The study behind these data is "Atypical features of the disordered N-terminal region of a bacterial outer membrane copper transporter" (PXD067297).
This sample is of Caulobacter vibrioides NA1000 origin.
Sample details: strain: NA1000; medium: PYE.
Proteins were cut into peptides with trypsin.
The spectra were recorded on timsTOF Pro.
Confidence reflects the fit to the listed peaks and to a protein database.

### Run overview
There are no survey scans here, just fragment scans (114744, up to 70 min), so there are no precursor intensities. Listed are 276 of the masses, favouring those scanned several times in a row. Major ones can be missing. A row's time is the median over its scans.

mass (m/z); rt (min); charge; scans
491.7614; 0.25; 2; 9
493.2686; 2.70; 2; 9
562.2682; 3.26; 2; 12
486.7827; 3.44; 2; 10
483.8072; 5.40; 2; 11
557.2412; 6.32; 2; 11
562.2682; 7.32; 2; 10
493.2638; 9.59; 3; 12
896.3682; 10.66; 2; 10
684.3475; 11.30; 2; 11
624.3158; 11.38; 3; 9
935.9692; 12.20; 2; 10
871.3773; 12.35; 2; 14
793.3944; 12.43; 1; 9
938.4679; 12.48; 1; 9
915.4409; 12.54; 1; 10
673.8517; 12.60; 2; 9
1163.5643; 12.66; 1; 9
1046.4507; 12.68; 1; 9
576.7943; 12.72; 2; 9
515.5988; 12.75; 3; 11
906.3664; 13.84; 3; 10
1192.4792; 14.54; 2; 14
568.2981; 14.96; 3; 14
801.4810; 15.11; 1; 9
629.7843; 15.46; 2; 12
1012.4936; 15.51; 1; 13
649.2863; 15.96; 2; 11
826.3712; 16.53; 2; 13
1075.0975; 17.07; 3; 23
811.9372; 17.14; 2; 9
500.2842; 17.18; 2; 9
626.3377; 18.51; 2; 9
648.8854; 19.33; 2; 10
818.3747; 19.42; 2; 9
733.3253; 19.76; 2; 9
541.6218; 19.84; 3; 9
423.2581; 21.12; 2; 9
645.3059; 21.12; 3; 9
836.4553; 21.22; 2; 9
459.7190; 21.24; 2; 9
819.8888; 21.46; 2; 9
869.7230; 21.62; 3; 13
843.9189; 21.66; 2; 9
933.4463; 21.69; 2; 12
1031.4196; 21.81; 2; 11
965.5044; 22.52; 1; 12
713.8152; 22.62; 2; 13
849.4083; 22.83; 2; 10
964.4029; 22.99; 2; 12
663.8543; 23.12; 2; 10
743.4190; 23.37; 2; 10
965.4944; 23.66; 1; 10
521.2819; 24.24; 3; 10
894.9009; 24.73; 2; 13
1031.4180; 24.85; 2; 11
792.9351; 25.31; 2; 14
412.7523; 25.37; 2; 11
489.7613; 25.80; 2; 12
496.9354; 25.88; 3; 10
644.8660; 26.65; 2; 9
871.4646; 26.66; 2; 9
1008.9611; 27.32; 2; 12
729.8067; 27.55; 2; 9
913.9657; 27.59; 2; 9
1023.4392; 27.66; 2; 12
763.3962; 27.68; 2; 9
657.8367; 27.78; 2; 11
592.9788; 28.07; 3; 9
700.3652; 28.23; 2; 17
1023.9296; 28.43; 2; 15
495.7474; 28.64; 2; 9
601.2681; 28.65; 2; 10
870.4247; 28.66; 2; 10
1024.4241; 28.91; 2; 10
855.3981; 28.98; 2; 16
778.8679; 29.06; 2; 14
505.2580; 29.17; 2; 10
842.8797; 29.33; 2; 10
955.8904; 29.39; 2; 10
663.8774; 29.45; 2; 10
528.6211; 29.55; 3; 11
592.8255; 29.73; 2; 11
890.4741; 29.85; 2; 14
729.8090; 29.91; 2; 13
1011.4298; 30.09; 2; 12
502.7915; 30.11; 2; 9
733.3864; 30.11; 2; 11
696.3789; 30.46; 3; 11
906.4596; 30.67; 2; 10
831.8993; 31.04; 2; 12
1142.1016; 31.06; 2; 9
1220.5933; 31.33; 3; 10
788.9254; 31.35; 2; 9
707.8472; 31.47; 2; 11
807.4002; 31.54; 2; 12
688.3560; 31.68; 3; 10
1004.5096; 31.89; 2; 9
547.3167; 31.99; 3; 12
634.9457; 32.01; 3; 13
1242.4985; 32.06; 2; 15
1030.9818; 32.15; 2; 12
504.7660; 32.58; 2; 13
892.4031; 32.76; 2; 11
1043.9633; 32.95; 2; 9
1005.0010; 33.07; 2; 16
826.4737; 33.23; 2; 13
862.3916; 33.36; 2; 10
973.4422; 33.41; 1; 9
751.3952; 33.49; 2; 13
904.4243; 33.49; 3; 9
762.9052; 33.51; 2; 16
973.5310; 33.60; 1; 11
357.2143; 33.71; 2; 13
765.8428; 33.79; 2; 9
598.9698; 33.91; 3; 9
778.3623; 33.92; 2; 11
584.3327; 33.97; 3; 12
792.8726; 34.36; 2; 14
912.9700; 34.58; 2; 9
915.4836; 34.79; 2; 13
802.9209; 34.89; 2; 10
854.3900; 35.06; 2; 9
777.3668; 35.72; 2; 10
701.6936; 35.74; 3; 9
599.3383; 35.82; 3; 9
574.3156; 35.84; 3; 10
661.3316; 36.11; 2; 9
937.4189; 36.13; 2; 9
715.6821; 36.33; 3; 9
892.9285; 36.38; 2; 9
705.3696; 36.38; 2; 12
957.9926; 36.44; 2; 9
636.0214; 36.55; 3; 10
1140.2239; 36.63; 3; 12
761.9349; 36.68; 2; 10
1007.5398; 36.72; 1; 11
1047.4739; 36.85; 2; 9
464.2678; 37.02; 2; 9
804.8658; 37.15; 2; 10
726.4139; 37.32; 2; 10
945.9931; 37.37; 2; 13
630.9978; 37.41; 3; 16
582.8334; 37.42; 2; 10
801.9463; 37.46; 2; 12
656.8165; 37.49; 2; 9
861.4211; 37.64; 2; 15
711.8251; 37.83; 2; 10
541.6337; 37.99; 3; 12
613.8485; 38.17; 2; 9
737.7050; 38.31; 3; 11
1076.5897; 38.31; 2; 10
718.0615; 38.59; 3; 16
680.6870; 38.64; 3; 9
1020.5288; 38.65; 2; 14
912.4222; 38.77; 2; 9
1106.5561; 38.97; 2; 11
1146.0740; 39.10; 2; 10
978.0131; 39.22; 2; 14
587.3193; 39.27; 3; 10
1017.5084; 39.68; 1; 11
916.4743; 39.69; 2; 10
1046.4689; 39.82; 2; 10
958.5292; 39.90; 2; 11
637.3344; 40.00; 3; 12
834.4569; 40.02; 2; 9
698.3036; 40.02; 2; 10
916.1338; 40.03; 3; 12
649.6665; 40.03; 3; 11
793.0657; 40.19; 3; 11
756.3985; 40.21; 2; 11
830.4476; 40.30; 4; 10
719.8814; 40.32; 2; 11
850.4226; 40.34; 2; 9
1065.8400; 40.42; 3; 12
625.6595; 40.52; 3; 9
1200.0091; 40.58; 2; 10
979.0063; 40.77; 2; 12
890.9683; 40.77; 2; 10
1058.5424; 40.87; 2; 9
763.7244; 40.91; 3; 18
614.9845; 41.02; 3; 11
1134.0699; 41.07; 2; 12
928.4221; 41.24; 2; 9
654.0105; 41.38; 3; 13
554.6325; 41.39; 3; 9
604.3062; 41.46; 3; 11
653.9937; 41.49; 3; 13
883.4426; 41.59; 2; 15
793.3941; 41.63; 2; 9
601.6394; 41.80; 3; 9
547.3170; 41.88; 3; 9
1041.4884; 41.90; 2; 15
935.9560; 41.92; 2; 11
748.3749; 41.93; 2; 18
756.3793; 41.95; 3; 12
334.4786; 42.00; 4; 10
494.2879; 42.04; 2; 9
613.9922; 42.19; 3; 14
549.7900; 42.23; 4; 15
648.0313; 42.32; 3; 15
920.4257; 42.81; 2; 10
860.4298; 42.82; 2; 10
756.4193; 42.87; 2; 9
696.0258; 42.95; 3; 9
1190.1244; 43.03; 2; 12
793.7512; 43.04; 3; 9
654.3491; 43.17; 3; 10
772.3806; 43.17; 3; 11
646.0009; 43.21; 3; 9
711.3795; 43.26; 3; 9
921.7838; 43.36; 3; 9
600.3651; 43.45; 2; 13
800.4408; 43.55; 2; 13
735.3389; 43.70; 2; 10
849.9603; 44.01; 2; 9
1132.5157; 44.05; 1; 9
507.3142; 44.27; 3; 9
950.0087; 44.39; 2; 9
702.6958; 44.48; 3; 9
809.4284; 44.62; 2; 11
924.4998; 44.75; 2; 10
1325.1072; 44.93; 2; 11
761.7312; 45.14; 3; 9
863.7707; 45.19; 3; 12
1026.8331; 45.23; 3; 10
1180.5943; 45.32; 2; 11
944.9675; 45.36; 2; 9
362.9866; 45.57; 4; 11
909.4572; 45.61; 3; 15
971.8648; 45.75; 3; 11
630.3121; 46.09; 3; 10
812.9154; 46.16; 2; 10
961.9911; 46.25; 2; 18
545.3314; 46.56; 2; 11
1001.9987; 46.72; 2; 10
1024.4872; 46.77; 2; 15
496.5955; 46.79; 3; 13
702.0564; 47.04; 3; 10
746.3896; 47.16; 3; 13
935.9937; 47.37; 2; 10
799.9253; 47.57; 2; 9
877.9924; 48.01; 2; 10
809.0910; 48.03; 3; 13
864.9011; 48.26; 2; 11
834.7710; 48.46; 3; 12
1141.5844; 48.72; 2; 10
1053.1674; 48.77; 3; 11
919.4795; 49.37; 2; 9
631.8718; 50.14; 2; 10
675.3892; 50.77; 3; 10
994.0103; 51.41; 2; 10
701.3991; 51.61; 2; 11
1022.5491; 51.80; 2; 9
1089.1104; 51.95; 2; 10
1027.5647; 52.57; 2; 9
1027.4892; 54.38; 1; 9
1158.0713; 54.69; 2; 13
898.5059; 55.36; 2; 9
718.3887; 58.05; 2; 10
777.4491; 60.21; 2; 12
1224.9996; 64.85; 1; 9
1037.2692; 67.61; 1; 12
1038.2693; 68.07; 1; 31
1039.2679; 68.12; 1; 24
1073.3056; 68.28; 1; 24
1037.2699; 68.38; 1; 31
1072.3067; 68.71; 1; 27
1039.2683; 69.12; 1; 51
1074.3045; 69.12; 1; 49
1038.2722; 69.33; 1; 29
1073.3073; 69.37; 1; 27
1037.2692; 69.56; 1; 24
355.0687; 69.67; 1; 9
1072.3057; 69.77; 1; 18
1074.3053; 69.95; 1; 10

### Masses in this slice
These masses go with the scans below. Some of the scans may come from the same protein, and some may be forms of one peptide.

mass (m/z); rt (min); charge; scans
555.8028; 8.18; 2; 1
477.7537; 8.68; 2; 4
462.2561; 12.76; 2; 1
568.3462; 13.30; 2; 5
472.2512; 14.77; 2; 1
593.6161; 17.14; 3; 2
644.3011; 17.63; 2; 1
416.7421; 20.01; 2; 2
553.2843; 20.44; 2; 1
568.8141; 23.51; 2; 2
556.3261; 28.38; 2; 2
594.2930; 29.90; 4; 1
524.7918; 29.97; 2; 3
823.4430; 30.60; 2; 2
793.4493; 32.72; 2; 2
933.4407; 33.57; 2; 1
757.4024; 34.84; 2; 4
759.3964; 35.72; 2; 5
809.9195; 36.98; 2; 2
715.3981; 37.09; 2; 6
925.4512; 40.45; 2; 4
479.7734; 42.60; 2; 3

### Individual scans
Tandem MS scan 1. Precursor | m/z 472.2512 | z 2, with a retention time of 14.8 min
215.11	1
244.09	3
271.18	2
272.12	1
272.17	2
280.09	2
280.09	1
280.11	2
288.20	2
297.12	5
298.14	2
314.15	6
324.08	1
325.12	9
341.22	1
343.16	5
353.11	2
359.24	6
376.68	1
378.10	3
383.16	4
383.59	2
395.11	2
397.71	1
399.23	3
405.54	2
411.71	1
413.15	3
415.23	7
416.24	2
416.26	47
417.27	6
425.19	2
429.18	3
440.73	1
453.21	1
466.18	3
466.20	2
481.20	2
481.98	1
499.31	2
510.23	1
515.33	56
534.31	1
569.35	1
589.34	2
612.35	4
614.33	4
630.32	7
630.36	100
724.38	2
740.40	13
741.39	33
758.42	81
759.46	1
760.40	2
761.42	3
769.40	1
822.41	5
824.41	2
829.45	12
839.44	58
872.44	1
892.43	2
Hits:
* NAQDVGAIR (confident, 99%)
Ions assigned:
* 244.09 = int QD
* 271.18 = y2-NH3+
* 272.12 = int DVG
* 288.20 = y2+
* 297.12 = b3-NH3+
* 314.15 = b3+
* 341.22 = int VGAI
* 343.16 = int QDV
* 359.24 = y3+
* 399.23 = y4-NH3+
* 415.23 = y8++
* 416.26 = y4+
* 429.18 = b4+
* 510.23 = b5-H2O+
* 515.33 = y5+
* 612.35 = y6-H2O+
* 630.36 = y6+
* 740.40 = y7-H2O+
* 741.39 = y7-NH3+
* 758.42 = y7+
* 829.45 = y8+

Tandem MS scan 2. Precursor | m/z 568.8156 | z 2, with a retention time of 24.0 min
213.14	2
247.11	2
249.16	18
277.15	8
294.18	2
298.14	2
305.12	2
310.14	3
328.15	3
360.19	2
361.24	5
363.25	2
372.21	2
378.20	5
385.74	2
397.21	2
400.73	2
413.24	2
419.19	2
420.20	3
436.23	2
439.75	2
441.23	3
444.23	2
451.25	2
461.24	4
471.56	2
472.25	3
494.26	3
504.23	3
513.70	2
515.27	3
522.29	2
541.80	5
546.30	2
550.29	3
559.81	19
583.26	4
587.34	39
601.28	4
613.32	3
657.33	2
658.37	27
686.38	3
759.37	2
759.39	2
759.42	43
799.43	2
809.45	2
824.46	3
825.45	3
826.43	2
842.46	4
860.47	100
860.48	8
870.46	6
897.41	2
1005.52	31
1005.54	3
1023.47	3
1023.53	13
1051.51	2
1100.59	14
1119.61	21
Hits:
* IYTTAPETLK (confident, 99%)
Ions assigned:
* 249.16 = a2+
* 277.15 = b2+
* 294.18 = y5++
* 298.14 = int APE
* 360.19 = b3-H2O+
* 361.24 = y3+
* 378.20 = b3+
* 441.23 = int PETL
* 461.24 = b4-H2O+
* 522.29 = a5+
* 550.29 = b5+
* 559.81 = precursor-H2O++
* 587.34 = y5+
* 658.37 = y6+
* 759.42 = y7+
* 842.46 = y8-H2O+
* 860.47 = y8+
* 1005.52 = y9-H2O+
* 1023.53 = y9+

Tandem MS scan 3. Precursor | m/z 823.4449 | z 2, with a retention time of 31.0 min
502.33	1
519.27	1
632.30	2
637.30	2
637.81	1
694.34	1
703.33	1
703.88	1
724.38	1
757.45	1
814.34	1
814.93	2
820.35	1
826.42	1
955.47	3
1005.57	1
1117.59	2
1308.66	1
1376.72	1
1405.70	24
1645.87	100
Hits:
* KAAPASDFTPSAEIIK (probable, 90%)
Ions assigned:
* 502.33 = y4+
* 637.30 = b13++
* 757.45 = y7+
* 814.93 = precursor-NH3++
* 1005.57 = y9+
* 1645.87 = precursor+

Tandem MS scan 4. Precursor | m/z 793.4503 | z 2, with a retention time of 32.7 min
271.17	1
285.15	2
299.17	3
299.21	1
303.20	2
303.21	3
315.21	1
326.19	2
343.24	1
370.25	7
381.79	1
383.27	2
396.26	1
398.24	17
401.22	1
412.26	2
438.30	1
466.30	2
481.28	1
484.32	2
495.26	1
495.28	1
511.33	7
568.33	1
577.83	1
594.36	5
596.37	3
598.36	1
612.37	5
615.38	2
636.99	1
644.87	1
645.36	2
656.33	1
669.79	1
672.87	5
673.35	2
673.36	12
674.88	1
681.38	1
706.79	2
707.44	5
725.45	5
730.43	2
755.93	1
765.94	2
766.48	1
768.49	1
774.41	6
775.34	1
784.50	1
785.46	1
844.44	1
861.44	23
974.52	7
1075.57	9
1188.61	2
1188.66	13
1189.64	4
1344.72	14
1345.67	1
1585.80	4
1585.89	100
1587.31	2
Hits:
* GAIGVITLSTPSGEKR (confident, 99%)
Ions assigned:
* 299.17 = b4+
* 303.21 = y2+
* 370.25 = a5+
* 383.27 = int IGVI
* 398.24 = b5+
* 511.33 = b6+
* 594.36 = b7-H2O+
* 612.37 = b7+
* 656.33 = y6-NH3+
* 672.87 = y13++
* 673.36 = y6+
* 707.44 = b8-H2O+
* 725.45 = b8+
* 755.93 = y15-H2O++
* 774.41 = y7+
* 861.44 = y8+
* 974.52 = y9+
* 1075.57 = y10+
* 1188.66 = y11+
* 1344.72 = y13+
* 1585.89 = precursor+

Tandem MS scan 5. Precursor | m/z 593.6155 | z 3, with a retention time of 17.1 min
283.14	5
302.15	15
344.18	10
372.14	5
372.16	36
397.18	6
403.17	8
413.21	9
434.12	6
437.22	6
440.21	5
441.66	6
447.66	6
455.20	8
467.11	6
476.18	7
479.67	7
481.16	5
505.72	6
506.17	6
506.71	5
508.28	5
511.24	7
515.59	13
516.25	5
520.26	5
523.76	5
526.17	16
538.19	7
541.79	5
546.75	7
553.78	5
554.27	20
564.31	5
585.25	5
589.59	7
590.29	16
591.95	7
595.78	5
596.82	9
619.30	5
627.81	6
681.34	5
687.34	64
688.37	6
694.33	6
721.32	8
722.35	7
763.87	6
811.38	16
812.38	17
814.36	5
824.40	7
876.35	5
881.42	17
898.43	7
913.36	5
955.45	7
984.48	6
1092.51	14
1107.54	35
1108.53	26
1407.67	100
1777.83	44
Hits:
* AYHPGFPQGHPGEAASR (probable, 90%)
Ions assigned:
* 344.18 = y7++
* 372.16 = b3+
* 546.75 = b10++
* 553.78 = y11++
* 590.29 = y6+
* 687.34 = y7+
* 763.87 = y15-H2O++
* 824.40 = y8+
* 881.42 = y9+
* 898.43 = b8+
* 955.45 = b9+
* 1092.51 = b10+
* 1407.67 = y14+

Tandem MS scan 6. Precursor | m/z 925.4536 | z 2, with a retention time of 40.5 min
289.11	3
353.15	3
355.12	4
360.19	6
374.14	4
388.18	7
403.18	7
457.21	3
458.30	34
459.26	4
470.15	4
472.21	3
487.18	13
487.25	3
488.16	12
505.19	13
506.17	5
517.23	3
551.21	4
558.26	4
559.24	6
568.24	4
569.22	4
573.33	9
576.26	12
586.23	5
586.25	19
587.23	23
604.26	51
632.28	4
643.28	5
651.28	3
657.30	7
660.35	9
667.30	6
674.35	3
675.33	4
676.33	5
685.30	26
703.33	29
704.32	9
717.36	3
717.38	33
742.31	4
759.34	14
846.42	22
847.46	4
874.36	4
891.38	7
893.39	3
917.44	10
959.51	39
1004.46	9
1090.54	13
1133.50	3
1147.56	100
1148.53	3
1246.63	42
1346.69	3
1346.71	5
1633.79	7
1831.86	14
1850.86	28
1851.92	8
Hits:
* SESSNVVGMIEGSDPTLK (probable, 90%)
Ions assigned:
* 289.11 = int SSN
* 388.18 = int SSNV
* 458.30 = y4+
* 487.18 = b5-H2O+
* 488.16 = b5-NH3+
* 505.19 = b5+
* 573.33 = y5+
* 576.26 = a6+
* 586.25 = b6-H2O+
* 587.23 = b6-NH3+
* 604.26 = b6+
* 660.35 = y6+
* 675.33 = a7+
* 685.30 = b7-H2O+
* 703.33 = b7+
* 717.38 = y7+
* 846.42 = y8+
* 874.36 = b9-NH3+
* 891.38 = b9+
* 959.51 = y9+
* 1004.46 = b10+
* 1090.54 = y10+
* 1133.50 = b11+
* 1147.56 = y11+
* 1246.63 = y12+
* 1633.79 = y16+

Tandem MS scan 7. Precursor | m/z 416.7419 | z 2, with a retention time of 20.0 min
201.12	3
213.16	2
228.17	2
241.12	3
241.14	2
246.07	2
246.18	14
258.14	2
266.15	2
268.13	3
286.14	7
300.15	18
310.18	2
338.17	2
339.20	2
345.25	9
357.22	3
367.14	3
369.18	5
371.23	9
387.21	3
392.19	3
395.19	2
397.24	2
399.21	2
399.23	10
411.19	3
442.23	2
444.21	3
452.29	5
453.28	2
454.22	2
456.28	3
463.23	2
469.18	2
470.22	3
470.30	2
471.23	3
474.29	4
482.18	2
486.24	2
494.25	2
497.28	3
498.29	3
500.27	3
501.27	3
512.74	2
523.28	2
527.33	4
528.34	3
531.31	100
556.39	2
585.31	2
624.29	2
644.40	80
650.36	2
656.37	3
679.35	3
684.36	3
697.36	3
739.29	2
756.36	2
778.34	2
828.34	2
Hits:
* STIGEVVK (confident, 99%)
Ions assigned:
* 228.17 = y2-H2O+
* 246.18 = y2+
* 268.13 = int GEV-H2O
* 286.14 = int GEV
* 300.15 = int IGE
* 345.25 = y3+
* 399.23 = int IGEV
* 456.28 = y4-H2O+
* 470.22 = b5-H2O+
* 474.29 = y4+
* 531.31 = y5+
* 644.40 = y6+

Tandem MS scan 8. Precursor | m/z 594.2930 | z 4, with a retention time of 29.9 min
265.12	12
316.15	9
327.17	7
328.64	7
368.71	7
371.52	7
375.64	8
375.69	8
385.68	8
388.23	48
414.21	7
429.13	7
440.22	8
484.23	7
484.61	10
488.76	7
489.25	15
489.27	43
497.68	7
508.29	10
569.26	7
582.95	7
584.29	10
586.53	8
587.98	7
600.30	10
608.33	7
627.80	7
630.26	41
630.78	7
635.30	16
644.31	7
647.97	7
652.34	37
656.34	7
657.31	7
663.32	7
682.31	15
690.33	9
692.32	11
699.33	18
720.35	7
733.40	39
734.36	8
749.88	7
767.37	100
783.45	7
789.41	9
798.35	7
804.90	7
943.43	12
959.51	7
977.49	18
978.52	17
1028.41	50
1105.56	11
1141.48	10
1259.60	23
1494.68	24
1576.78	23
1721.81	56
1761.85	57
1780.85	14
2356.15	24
Hits:
* TNYHNPADDLKQPIDYTAAAR (confident, 99%)
Ions assigned:
* 388.23 = y4+
* 489.25 = y9++
* 489.27 = y5+
* 608.33 = y11-H2O++
* 630.26 = b5+
* 635.30 = b11++
* 652.34 = y6+
* 690.33 = b12-H2O++
* 699.33 = b12++
* 720.35 = y19+++
* 767.37 = y7+
* 798.35 = b7+
* 943.43 = b16++
* 959.51 = y9-H2O+
* 977.49 = y9+
* 1028.41 = b9+
* 1105.56 = y10+
* 1141.48 = b10+
* 1494.68 = b13+
* 1576.78 = y14+

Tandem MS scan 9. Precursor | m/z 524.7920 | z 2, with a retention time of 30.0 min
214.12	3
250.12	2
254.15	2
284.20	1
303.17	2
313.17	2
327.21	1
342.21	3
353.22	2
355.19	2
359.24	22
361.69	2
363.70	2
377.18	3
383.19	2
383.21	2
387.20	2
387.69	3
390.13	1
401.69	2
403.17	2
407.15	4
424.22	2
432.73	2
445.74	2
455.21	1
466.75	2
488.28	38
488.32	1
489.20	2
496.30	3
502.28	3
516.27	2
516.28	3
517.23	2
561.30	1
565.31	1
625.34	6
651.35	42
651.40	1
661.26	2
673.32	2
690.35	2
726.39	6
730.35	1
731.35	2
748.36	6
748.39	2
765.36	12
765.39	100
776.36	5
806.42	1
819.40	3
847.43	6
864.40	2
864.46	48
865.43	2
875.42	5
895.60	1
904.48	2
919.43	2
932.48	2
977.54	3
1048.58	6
Hits:
* ALVNYEIAR (confident, 99%)
Ions assigned:
* 284.20 = b3+
* 342.21 = y3-NH3+
* 359.24 = y3+
* 383.19 = y6++
* 407.15 = int NYE
* 424.22 = y7-NH3++
* 432.73 = y7++
* 488.28 = y4+
* 516.28 = precursor-NH3++
* 561.30 = b5+
* 651.35 = y5+
* 673.32 = b6-NH3+
* 690.35 = b6+
* 748.36 = y6-NH3+
* 765.39 = y6+
* 847.43 = y7-NH3+
* 864.46 = y7+
* 977.54 = y8+
* 1048.58 = precursor+

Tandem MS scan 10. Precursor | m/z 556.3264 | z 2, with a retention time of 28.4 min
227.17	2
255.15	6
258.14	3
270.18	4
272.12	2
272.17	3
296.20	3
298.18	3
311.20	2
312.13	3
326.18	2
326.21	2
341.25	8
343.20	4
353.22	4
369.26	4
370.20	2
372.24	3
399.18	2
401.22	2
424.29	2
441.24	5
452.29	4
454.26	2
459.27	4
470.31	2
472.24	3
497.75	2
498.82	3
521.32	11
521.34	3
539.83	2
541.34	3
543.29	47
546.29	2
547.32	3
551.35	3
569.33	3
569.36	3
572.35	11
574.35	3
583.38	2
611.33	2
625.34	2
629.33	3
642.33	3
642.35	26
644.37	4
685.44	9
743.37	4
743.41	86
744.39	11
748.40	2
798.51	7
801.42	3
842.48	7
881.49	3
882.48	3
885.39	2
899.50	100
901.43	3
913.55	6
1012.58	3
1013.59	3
Hits:
* VIGVTVAEAPR (confident, 99%)
Ions assigned:
* 255.15 = y2-NH3+
* 258.14 = int GVT
* 270.18 = b3+
* 272.17 = y2+
* 326.18 = y3-NH3+
* 341.25 = a4+
* 369.26 = b4+
* 441.24 = y9-H2O++
* 452.29 = b5-H2O+
* 543.29 = y5+
* 547.32 = precursor-H2O++
* 551.35 = b6-H2O+
* 569.36 = b6+
* 625.34 = y6-NH3+
* 642.35 = y6+
* 743.41 = y7+
* 842.48 = y8+
* 881.49 = y9-H2O+
* 882.48 = y9-NH3+
* 899.50 = y9+
* 1012.58 = y10+
* 1013.59 = y10+ isotope
Likely co-fragmented peptide: AKDLIILNGR [z=2] - b5+ 541.34, y5+ 572.35, y6+ 685.44, y8+ 913.55

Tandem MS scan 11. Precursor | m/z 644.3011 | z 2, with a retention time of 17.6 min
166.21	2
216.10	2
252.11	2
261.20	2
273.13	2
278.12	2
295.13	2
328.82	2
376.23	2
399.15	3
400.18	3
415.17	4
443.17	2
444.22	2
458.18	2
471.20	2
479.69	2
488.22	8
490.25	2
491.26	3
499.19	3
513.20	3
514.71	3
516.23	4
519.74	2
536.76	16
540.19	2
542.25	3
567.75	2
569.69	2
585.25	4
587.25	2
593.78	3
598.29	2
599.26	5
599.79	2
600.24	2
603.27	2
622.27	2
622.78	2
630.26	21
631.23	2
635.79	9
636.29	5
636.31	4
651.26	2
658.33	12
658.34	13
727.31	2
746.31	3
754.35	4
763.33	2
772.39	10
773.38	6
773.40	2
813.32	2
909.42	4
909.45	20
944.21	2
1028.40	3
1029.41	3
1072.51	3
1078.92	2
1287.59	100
Hits:
* TNYHNPADDLK (confident, 99%)
Ions assigned:
* 216.10 = b2+
* 399.15 = int PADD
* 490.25 = y4+
* 499.19 = b4-NH3+
* 514.71 = b9++
* 516.23 = b4+
* 536.76 = y9++
* 593.78 = y10++
* 630.26 = b5+
* 635.79 = precursor-NH3++
* 658.34 = y6+
* 727.31 = b6+
* 772.39 = y7+
* 909.45 = y8+
* 1028.40 = b9+
* 1029.41 = b9+ isotope
* 1072.51 = y9+
* 1287.59 = precursor+

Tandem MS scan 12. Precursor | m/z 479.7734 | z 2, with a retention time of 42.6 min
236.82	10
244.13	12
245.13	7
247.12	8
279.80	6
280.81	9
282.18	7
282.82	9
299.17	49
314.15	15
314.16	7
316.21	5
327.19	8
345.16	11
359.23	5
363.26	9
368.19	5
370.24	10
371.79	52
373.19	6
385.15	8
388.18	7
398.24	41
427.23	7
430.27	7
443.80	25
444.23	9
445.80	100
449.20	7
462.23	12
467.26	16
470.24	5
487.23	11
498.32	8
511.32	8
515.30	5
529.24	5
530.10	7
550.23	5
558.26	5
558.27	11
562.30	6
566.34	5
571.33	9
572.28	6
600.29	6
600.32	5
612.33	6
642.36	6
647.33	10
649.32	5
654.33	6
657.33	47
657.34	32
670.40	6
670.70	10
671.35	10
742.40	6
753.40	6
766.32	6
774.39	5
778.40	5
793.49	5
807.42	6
Hits:
* VAQVVC(+57.02)LAV (probable, 95%)
Ions assigned:
* 299.17 = b3+
* 370.24 = a4+
* 398.24 = b4+
* 444.23 = y4-H2O+
* 462.23 = y4+
* 657.34 = b6+
* 753.40 = b7-NH3+

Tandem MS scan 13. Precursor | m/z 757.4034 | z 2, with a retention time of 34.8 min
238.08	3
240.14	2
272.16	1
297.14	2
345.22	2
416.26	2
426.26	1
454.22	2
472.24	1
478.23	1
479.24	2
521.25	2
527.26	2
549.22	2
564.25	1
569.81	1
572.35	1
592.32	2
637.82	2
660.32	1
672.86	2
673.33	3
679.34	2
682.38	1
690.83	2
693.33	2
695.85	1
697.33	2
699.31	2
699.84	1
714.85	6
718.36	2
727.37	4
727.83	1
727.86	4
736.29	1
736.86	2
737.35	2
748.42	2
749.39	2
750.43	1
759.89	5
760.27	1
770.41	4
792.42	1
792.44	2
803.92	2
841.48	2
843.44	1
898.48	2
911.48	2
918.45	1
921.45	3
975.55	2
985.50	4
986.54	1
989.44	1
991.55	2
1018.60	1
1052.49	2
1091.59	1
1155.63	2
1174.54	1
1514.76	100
Hits:
* GTLSGLSGAPALDAAGR (probable, 90%)
Ions assigned:
* 272.16 = b3+
* 569.81 = y13-NH3++
* 770.41 = y8+
* 898.48 = y10+
* 985.50 = y11+
* 1155.63 = y13+

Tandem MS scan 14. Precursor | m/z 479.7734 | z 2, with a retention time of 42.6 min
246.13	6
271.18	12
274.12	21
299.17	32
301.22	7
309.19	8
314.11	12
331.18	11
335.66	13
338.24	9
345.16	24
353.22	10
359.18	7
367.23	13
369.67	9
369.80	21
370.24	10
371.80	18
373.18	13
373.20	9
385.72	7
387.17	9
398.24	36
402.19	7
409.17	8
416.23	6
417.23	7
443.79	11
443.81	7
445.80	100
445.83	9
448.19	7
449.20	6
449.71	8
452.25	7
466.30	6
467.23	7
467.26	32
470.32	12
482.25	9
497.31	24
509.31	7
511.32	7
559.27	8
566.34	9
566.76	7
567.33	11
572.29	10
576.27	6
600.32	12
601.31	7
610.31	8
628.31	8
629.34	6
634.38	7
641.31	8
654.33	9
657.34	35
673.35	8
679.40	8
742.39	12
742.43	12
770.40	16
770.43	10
Same precursor as scan 12 and at about the same time. Shared peaks include that scan's b3+, b4+ and b6+.
Hits:
* VAQVVC(+57.02)LAV (probable, 95%)
Ions assigned:
* 271.18 = a3+
* 299.17 = b3+
* 398.24 = b4+
* 497.31 = b5+
* 629.34 = a6+
* 657.34 = b6+
* 742.43 = a7+
* 770.43 = b7+

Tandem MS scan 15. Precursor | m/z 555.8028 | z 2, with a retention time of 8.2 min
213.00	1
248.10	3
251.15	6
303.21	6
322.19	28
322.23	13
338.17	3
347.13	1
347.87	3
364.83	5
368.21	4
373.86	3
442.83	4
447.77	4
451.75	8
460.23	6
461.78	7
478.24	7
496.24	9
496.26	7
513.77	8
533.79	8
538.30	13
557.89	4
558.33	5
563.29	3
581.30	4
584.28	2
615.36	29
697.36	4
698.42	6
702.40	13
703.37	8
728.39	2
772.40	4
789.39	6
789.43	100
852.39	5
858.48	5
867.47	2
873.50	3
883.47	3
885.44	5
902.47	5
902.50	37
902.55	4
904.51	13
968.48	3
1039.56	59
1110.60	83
Hits:
* AHLSSPNTKR (confident, 99%)
Ions assigned:
* 251.15 = int HL
* 303.21 = y2+
* 322.19 = b3+
* 451.75 = y8++
* 460.23 = b9-NH3++
* 478.24 = b5-H2O+
* 496.24 = b5+
* 615.36 = y5+
* 702.40 = y6+
* 772.40 = y7-NH3+
* 789.43 = y7+
* 902.50 = y8+
* 1039.56 = y9+
* 1110.60 = precursor+

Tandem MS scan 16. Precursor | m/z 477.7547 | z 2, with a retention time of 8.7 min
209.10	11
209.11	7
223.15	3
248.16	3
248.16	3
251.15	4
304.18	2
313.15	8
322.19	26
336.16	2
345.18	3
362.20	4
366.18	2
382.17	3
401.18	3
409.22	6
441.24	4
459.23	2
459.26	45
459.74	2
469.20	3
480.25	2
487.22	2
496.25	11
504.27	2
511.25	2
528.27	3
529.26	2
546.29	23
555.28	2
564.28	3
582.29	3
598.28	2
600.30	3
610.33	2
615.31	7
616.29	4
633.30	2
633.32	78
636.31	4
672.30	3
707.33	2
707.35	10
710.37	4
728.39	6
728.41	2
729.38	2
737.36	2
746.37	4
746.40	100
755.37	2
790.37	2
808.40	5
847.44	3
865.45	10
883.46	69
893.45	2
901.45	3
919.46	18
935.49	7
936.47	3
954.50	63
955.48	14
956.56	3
Relative to scan 15, the neutral mass is about 156.10 Da lighter. Recurring here: that scan's b3+ and b5+. Moved by the same mass: that scan's y5+ to 459.26 (y4+ here), y6+ to 546.29 (y5+ here), y7+ to 633.32 (y6+ here), y8+ to 746.40 (y7+ here), y9+ to 883.46 (y8+ here).
Hits:
* AHLSSPNTK (confident, 99%)
Ions assigned:
* 209.10 = b2+
* 223.15 = int HL-CO
* 248.16 = y2+
* 251.15 = int HL
* 304.18 = b3-H2O+
* 313.15 = int PNT
* 322.19 = b3+
* 345.18 = y3-NH3+
* 362.20 = y3+
* 409.22 = b4+
* 441.24 = y4-H2O+
* 459.26 = y4+
* 496.25 = b5+
* 528.27 = y5-H2O+
* 529.26 = y5-NH3+
* 546.29 = y5+
* 615.31 = y6-H2O+
* 616.29 = y6-NH3+
* 633.32 = y6+
* 707.35 = b7+
* 728.39 = y7-H2O+
* 729.38 = y7-NH3+
* 746.40 = y7+
* 808.40 = b8+
* 865.45 = y8-H2O+
* 883.46 = y8+
* 954.50 = precursor+

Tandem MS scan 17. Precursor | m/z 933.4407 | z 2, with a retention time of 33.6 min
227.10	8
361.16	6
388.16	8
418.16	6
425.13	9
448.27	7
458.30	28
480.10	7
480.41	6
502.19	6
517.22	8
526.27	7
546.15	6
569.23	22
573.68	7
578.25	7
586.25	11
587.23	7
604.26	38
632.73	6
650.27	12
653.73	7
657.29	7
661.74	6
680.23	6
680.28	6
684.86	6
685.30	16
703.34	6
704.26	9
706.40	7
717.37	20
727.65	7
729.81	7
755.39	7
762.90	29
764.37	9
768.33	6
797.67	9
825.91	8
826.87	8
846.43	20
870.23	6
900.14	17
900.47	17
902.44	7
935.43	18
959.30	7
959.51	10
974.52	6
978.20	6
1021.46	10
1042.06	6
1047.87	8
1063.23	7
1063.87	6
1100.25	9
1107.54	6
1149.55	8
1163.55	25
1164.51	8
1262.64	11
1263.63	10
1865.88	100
Against scan 6, this peptide measures about 15.97 Da heavier. Shared peaks include scan 6's b6+, y4+, y7+, y8+ and y9+. Moved by the same mass: that scan's y11+ to 1163.55.
Hits:
* SESSNVVGM(+15.99)IEGSDPTLK (probable, 90%)
Ions assigned:
* 418.16 = int ESSN
* 458.30 = y4+
* 586.25 = b6-H2O+
* 587.23 = b6-NH3+
* 604.26 = b6+
* 685.30 = b7-H2O+
* 717.37 = y7+
* 846.43 = y8+
* 959.51 = y9+
* 1163.55 = y11+
* 1262.64 = y12+
* 1865.88 = precursor+

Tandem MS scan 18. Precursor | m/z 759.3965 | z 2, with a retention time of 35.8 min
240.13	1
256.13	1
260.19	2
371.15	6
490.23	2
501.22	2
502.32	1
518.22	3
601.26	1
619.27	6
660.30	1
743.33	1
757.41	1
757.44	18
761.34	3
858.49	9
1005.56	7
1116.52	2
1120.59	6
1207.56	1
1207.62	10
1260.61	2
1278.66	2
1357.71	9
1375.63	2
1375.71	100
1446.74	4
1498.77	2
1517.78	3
Against scan 3, the neutral mass is about 128.10 Da lighter. Recurring here: that scan's y4+, y7+ and y9+.
Hits:
* AAPASDFTPSAEIIK (confident, 99%)
Ions assigned:
* 240.13 = b3+
* 256.13 = int PAS
* 371.15 = int PASD
* 502.32 = y4+
* 518.22 = int PASDF
* 619.27 = int PASDFT
* 660.30 = b7+
* 743.33 = b8-H2O+
* 757.44 = y7+
* 761.34 = b8+
* 858.49 = y8+
* 1005.56 = y9+
* 1120.59 = y10+
* 1207.62 = y11+
* 1278.66 = y12+
* 1357.71 = y13-H2O+
* 1375.71 = y13+
* 1446.74 = y14+
* 1517.78 = precursor+

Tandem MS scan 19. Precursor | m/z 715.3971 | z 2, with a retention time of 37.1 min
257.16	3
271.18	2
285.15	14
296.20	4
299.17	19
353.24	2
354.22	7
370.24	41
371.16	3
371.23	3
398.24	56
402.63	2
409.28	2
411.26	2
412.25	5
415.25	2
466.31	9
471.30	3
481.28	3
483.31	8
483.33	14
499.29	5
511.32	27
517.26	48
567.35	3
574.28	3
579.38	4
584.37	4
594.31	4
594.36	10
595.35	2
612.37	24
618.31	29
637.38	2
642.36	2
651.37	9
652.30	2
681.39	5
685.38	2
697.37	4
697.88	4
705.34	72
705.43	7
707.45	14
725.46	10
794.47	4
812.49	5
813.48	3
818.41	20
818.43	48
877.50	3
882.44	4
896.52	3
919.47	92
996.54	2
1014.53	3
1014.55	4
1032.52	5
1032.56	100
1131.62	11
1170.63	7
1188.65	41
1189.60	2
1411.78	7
Relative to scan 4, this peptide measures about 156.11 Da lighter. The peaks in common include scan 4's b4+, b5+, b6+, b7+ and b8+. Moved by the same mass: scan 4's y6+ to 517.26 (y5+ here), y7+ to 618.31 (y6+ here), y8+ to 705.34 (y7+ here), y9+ to 818.43 (y8+ here), y10+ to 919.47 (y9+ here).
Hits:
* GAIGVITLSTPSGEK (confident, 99%)
Ions assigned:
* 299.17 = b4+
* 370.24 = a5+
* 371.16 = int PSGE
* 371.23 = int GVIT
* 398.24 = b5+
* 483.33 = a6+
* 511.32 = b6+
* 517.26 = y5+
* 584.37 = a7+
* 594.36 = b7-H2O+
* 612.37 = b7+
* 618.31 = y6+
* 642.36 = y13-H2O++
* 651.37 = y13++
* 705.34 = y7+
* 707.45 = b8-H2O+
* 725.46 = b8+
* 794.47 = b9-H2O+
* 812.49 = b9+
* 818.43 = y8+
* 919.47 = y9+
* 1014.55 = y10-H2O+
* 1032.56 = y10+
* 1131.62 = y11+
* 1170.63 = y12-H2O+
* 1188.65 = y12+

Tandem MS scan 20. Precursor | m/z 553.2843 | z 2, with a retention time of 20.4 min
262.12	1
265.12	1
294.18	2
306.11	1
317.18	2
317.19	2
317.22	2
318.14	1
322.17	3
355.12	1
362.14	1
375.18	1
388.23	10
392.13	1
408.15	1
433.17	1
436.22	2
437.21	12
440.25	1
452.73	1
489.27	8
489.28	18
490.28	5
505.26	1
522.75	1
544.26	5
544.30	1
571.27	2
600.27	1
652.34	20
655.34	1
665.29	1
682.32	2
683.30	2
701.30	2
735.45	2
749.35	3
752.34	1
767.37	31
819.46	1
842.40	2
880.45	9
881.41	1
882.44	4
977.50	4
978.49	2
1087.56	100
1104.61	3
Relative to scan 8, the neutral mass is about 1268.59 Da lighter. Recurring here: that scan's y4+, y5+, y6+, y7+ and y9+.
Hits:
* QPIDYTAAAR (confident, 99%)
Ions assigned:
* 265.12 = int YT
* 317.19 = y3+
* 322.17 = b3-NH3+
* 375.18 = y7-H2O++
* 388.23 = y4+
* 436.22 = b4-H2O+
* 437.21 = b4-NH3+
* 489.28 = y5+
* 652.34 = y6+
* 749.35 = y7-H2O+
* 767.37 = y7+
* 842.40 = b8-H2O+
* 880.45 = y8+
* 977.50 = y9+

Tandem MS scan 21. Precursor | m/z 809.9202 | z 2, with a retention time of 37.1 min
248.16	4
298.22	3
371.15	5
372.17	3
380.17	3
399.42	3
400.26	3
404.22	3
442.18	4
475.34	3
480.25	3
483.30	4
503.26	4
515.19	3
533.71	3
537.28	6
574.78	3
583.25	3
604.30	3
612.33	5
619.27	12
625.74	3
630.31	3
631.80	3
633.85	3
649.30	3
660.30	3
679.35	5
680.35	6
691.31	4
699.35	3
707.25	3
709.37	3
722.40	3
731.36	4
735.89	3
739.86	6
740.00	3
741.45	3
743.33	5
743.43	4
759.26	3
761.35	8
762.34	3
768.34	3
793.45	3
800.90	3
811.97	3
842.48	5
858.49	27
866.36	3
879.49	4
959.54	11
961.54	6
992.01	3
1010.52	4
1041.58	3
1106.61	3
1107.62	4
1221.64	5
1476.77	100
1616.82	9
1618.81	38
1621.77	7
Against scan 18, the neutral mass is about 101.05 Da heavier. The peaks in common include that scan's b7+ and b8+. Moved by the same mass: that scan's y7+ to 858.49 (y8+ here), y8+ to 959.54 (y9+ here), y9+ to 1106.61 (y10+ here), y10+ to 1221.64 (y11+ here), y13+ to 1476.77 (y14+ here).
Hits:
* AAPASDFTPSAEIIKT (probable, 90%)
Ions assigned:
* 248.16 = y2+
* 660.30 = b7+
* 743.33 = b8-H2O+
* 743.43 = y7-H2O+
* 761.35 = b8+
* 800.90 = precursor-H2O++
* 858.49 = y8+
* 959.54 = y9+
* 1106.61 = y10+
* 1107.62 = y10+ isotope
* 1221.64 = y11+
* 1476.77 = y14+

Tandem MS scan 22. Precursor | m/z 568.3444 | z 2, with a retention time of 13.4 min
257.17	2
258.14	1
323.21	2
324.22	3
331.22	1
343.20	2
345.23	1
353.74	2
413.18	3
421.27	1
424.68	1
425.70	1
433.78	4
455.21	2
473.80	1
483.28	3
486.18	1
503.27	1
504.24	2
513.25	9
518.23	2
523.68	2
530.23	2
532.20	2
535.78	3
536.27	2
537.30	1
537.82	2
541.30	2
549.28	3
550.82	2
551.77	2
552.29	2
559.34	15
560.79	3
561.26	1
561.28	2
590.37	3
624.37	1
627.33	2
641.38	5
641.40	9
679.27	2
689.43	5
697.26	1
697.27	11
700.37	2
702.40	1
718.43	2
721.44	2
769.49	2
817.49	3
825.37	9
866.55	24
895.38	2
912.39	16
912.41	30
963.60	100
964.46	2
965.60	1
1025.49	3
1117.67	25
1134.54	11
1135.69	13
Hits:
* ATPPKPVAVQK (possible, 55%)
* anything else (possible, 45%)
Ions assigned:
* 258.14 = y2-NH3+
* 323.21 = int PPK
* 433.78 = y8++
* 473.80 = y9-NH3++
* 559.34 = precursor-H2O++
* 590.37 = int PPKPVA
* 624.37 = y6-NH3+
* 641.40 = y6+
* 769.49 = y7+
* 866.55 = y8+
* 963.60 = y9+
* 1135.69 = precursor+

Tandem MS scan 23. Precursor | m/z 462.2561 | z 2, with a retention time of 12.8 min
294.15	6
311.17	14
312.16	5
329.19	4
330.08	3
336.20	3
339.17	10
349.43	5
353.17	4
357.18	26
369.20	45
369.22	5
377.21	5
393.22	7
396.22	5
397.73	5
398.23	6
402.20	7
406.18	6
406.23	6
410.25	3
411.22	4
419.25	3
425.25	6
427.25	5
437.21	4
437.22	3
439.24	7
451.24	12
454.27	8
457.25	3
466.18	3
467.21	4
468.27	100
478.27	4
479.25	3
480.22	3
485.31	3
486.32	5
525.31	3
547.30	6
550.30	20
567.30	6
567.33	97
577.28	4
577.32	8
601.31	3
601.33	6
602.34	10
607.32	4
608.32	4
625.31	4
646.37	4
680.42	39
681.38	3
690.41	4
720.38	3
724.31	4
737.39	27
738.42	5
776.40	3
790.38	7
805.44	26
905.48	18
Hits:
* ENLVVHGR (confident, 99%)
Ions assigned:
* 336.20 = int VVH
* 339.17 = b3-H2O+
* 357.18 = b3+
* 369.20 = y3+
* 397.73 = y7++
* 451.24 = y4-NH3+
* 468.27 = y4+
* 550.30 = y5-NH3+
* 567.33 = y5+
* 680.42 = y6+
Likely co-fragmented peptide: LAHDLGPAK [z=2] - b4+ 437.21, y5+ 485.31, b6+ 607.32, y7+ 737.39

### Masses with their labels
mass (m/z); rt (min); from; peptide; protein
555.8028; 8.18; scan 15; AHLSSPNTKR; Aminopeptidase (A0A0H3CBT6)
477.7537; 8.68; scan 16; AHLSSPNTK; Aminopeptidase (A0A0H3CBT6)
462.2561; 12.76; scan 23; ENLVVHGR; Trypsin-like peptidase (A0A0H3C3U5)
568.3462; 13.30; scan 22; ATPPKPVAVQK (uncertain); Aminopeptidase (A0A0H3CBT6), if the peptide is right
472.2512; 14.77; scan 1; NAQDVGAIR; Aminopeptidase (A0A0H3CBT6)
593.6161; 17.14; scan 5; AYHPGFPQGHPGEAASR; Trypsin-like peptidase (A0A0H3C3U5)
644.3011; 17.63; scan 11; TNYHNPADDLK; Aminopeptidase (A0A0H3CBT6)
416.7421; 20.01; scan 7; STIGEVVK; Aminopeptidase (A0A0H3CBT6)
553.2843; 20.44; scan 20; QPIDYTAAAR; Aminopeptidase (A0A0H3CBT6)
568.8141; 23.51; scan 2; IYTTAPETLK; Trypsin-like peptidase (A0A0H3C3U5)
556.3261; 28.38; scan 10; VIGVTVAEAPR; Trypsin-like peptidase (A0A0H3C3U5)
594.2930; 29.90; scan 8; TNYHNPADDLKQPIDYTAAAR; Aminopeptidase (A0A0H3CBT6)
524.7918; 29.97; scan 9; ALVNYEIAR; Aminopeptidase (A0A0H3CBT6)
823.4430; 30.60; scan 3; KAAPASDFTPSAEIIK; Aminopeptidase (A0A0H3CBT6)
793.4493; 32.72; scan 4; GAIGVITLSTPSGEKR; Aminopeptidase (A0A0H3CBT6)
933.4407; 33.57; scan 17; SESSNVVGM(+15.99)IEGSDPTLK; Aminopeptidase (A0A0H3CBT6)
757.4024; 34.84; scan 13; GTLSGLSGAPALDAAGR; Trypsin-like peptidase (A0A0H3C3U5)
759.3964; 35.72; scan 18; AAPASDFTPSAEIIK; Aminopeptidase (A0A0H3CBT6)
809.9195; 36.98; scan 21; AAPASDFTPSAEIIKT; Aminopeptidase (A0A0H3CBT6)
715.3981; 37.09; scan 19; GAIGVITLSTPSGEK; Aminopeptidase (A0A0H3CBT6)
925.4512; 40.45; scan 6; SESSNVVGMIEGSDPTLK; Aminopeptidase (A0A0H3CBT6)
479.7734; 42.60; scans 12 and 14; VAQVVC(+57.02)LAV; Trypsin-like peptidase (A0A0H3C3U5)

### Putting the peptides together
- Scans 1, 3, 4, 6, 7, 8, 9, 11, 15, 16, 17, 18, 19, 20 and 21: 14 peptides of Aminopeptidase (CCNA_02933, A0A0H3CBT6). These scans cover residues 42-58, 198-207, 214-229, 248-256, 316-333, 446-453, 510-530 and 532-540 of its 571 residues. Scan 22 may belong here too.
- Scans 2, 5, 10, 12, 13, 14 and 23: 6 peptides of Trypsin-like peptidase (CCNA_00135, A0A0H3C3U5). These scans cover residues 142-158, 163-170, 191-218, 222-231 and 269-277 of its 277 residues.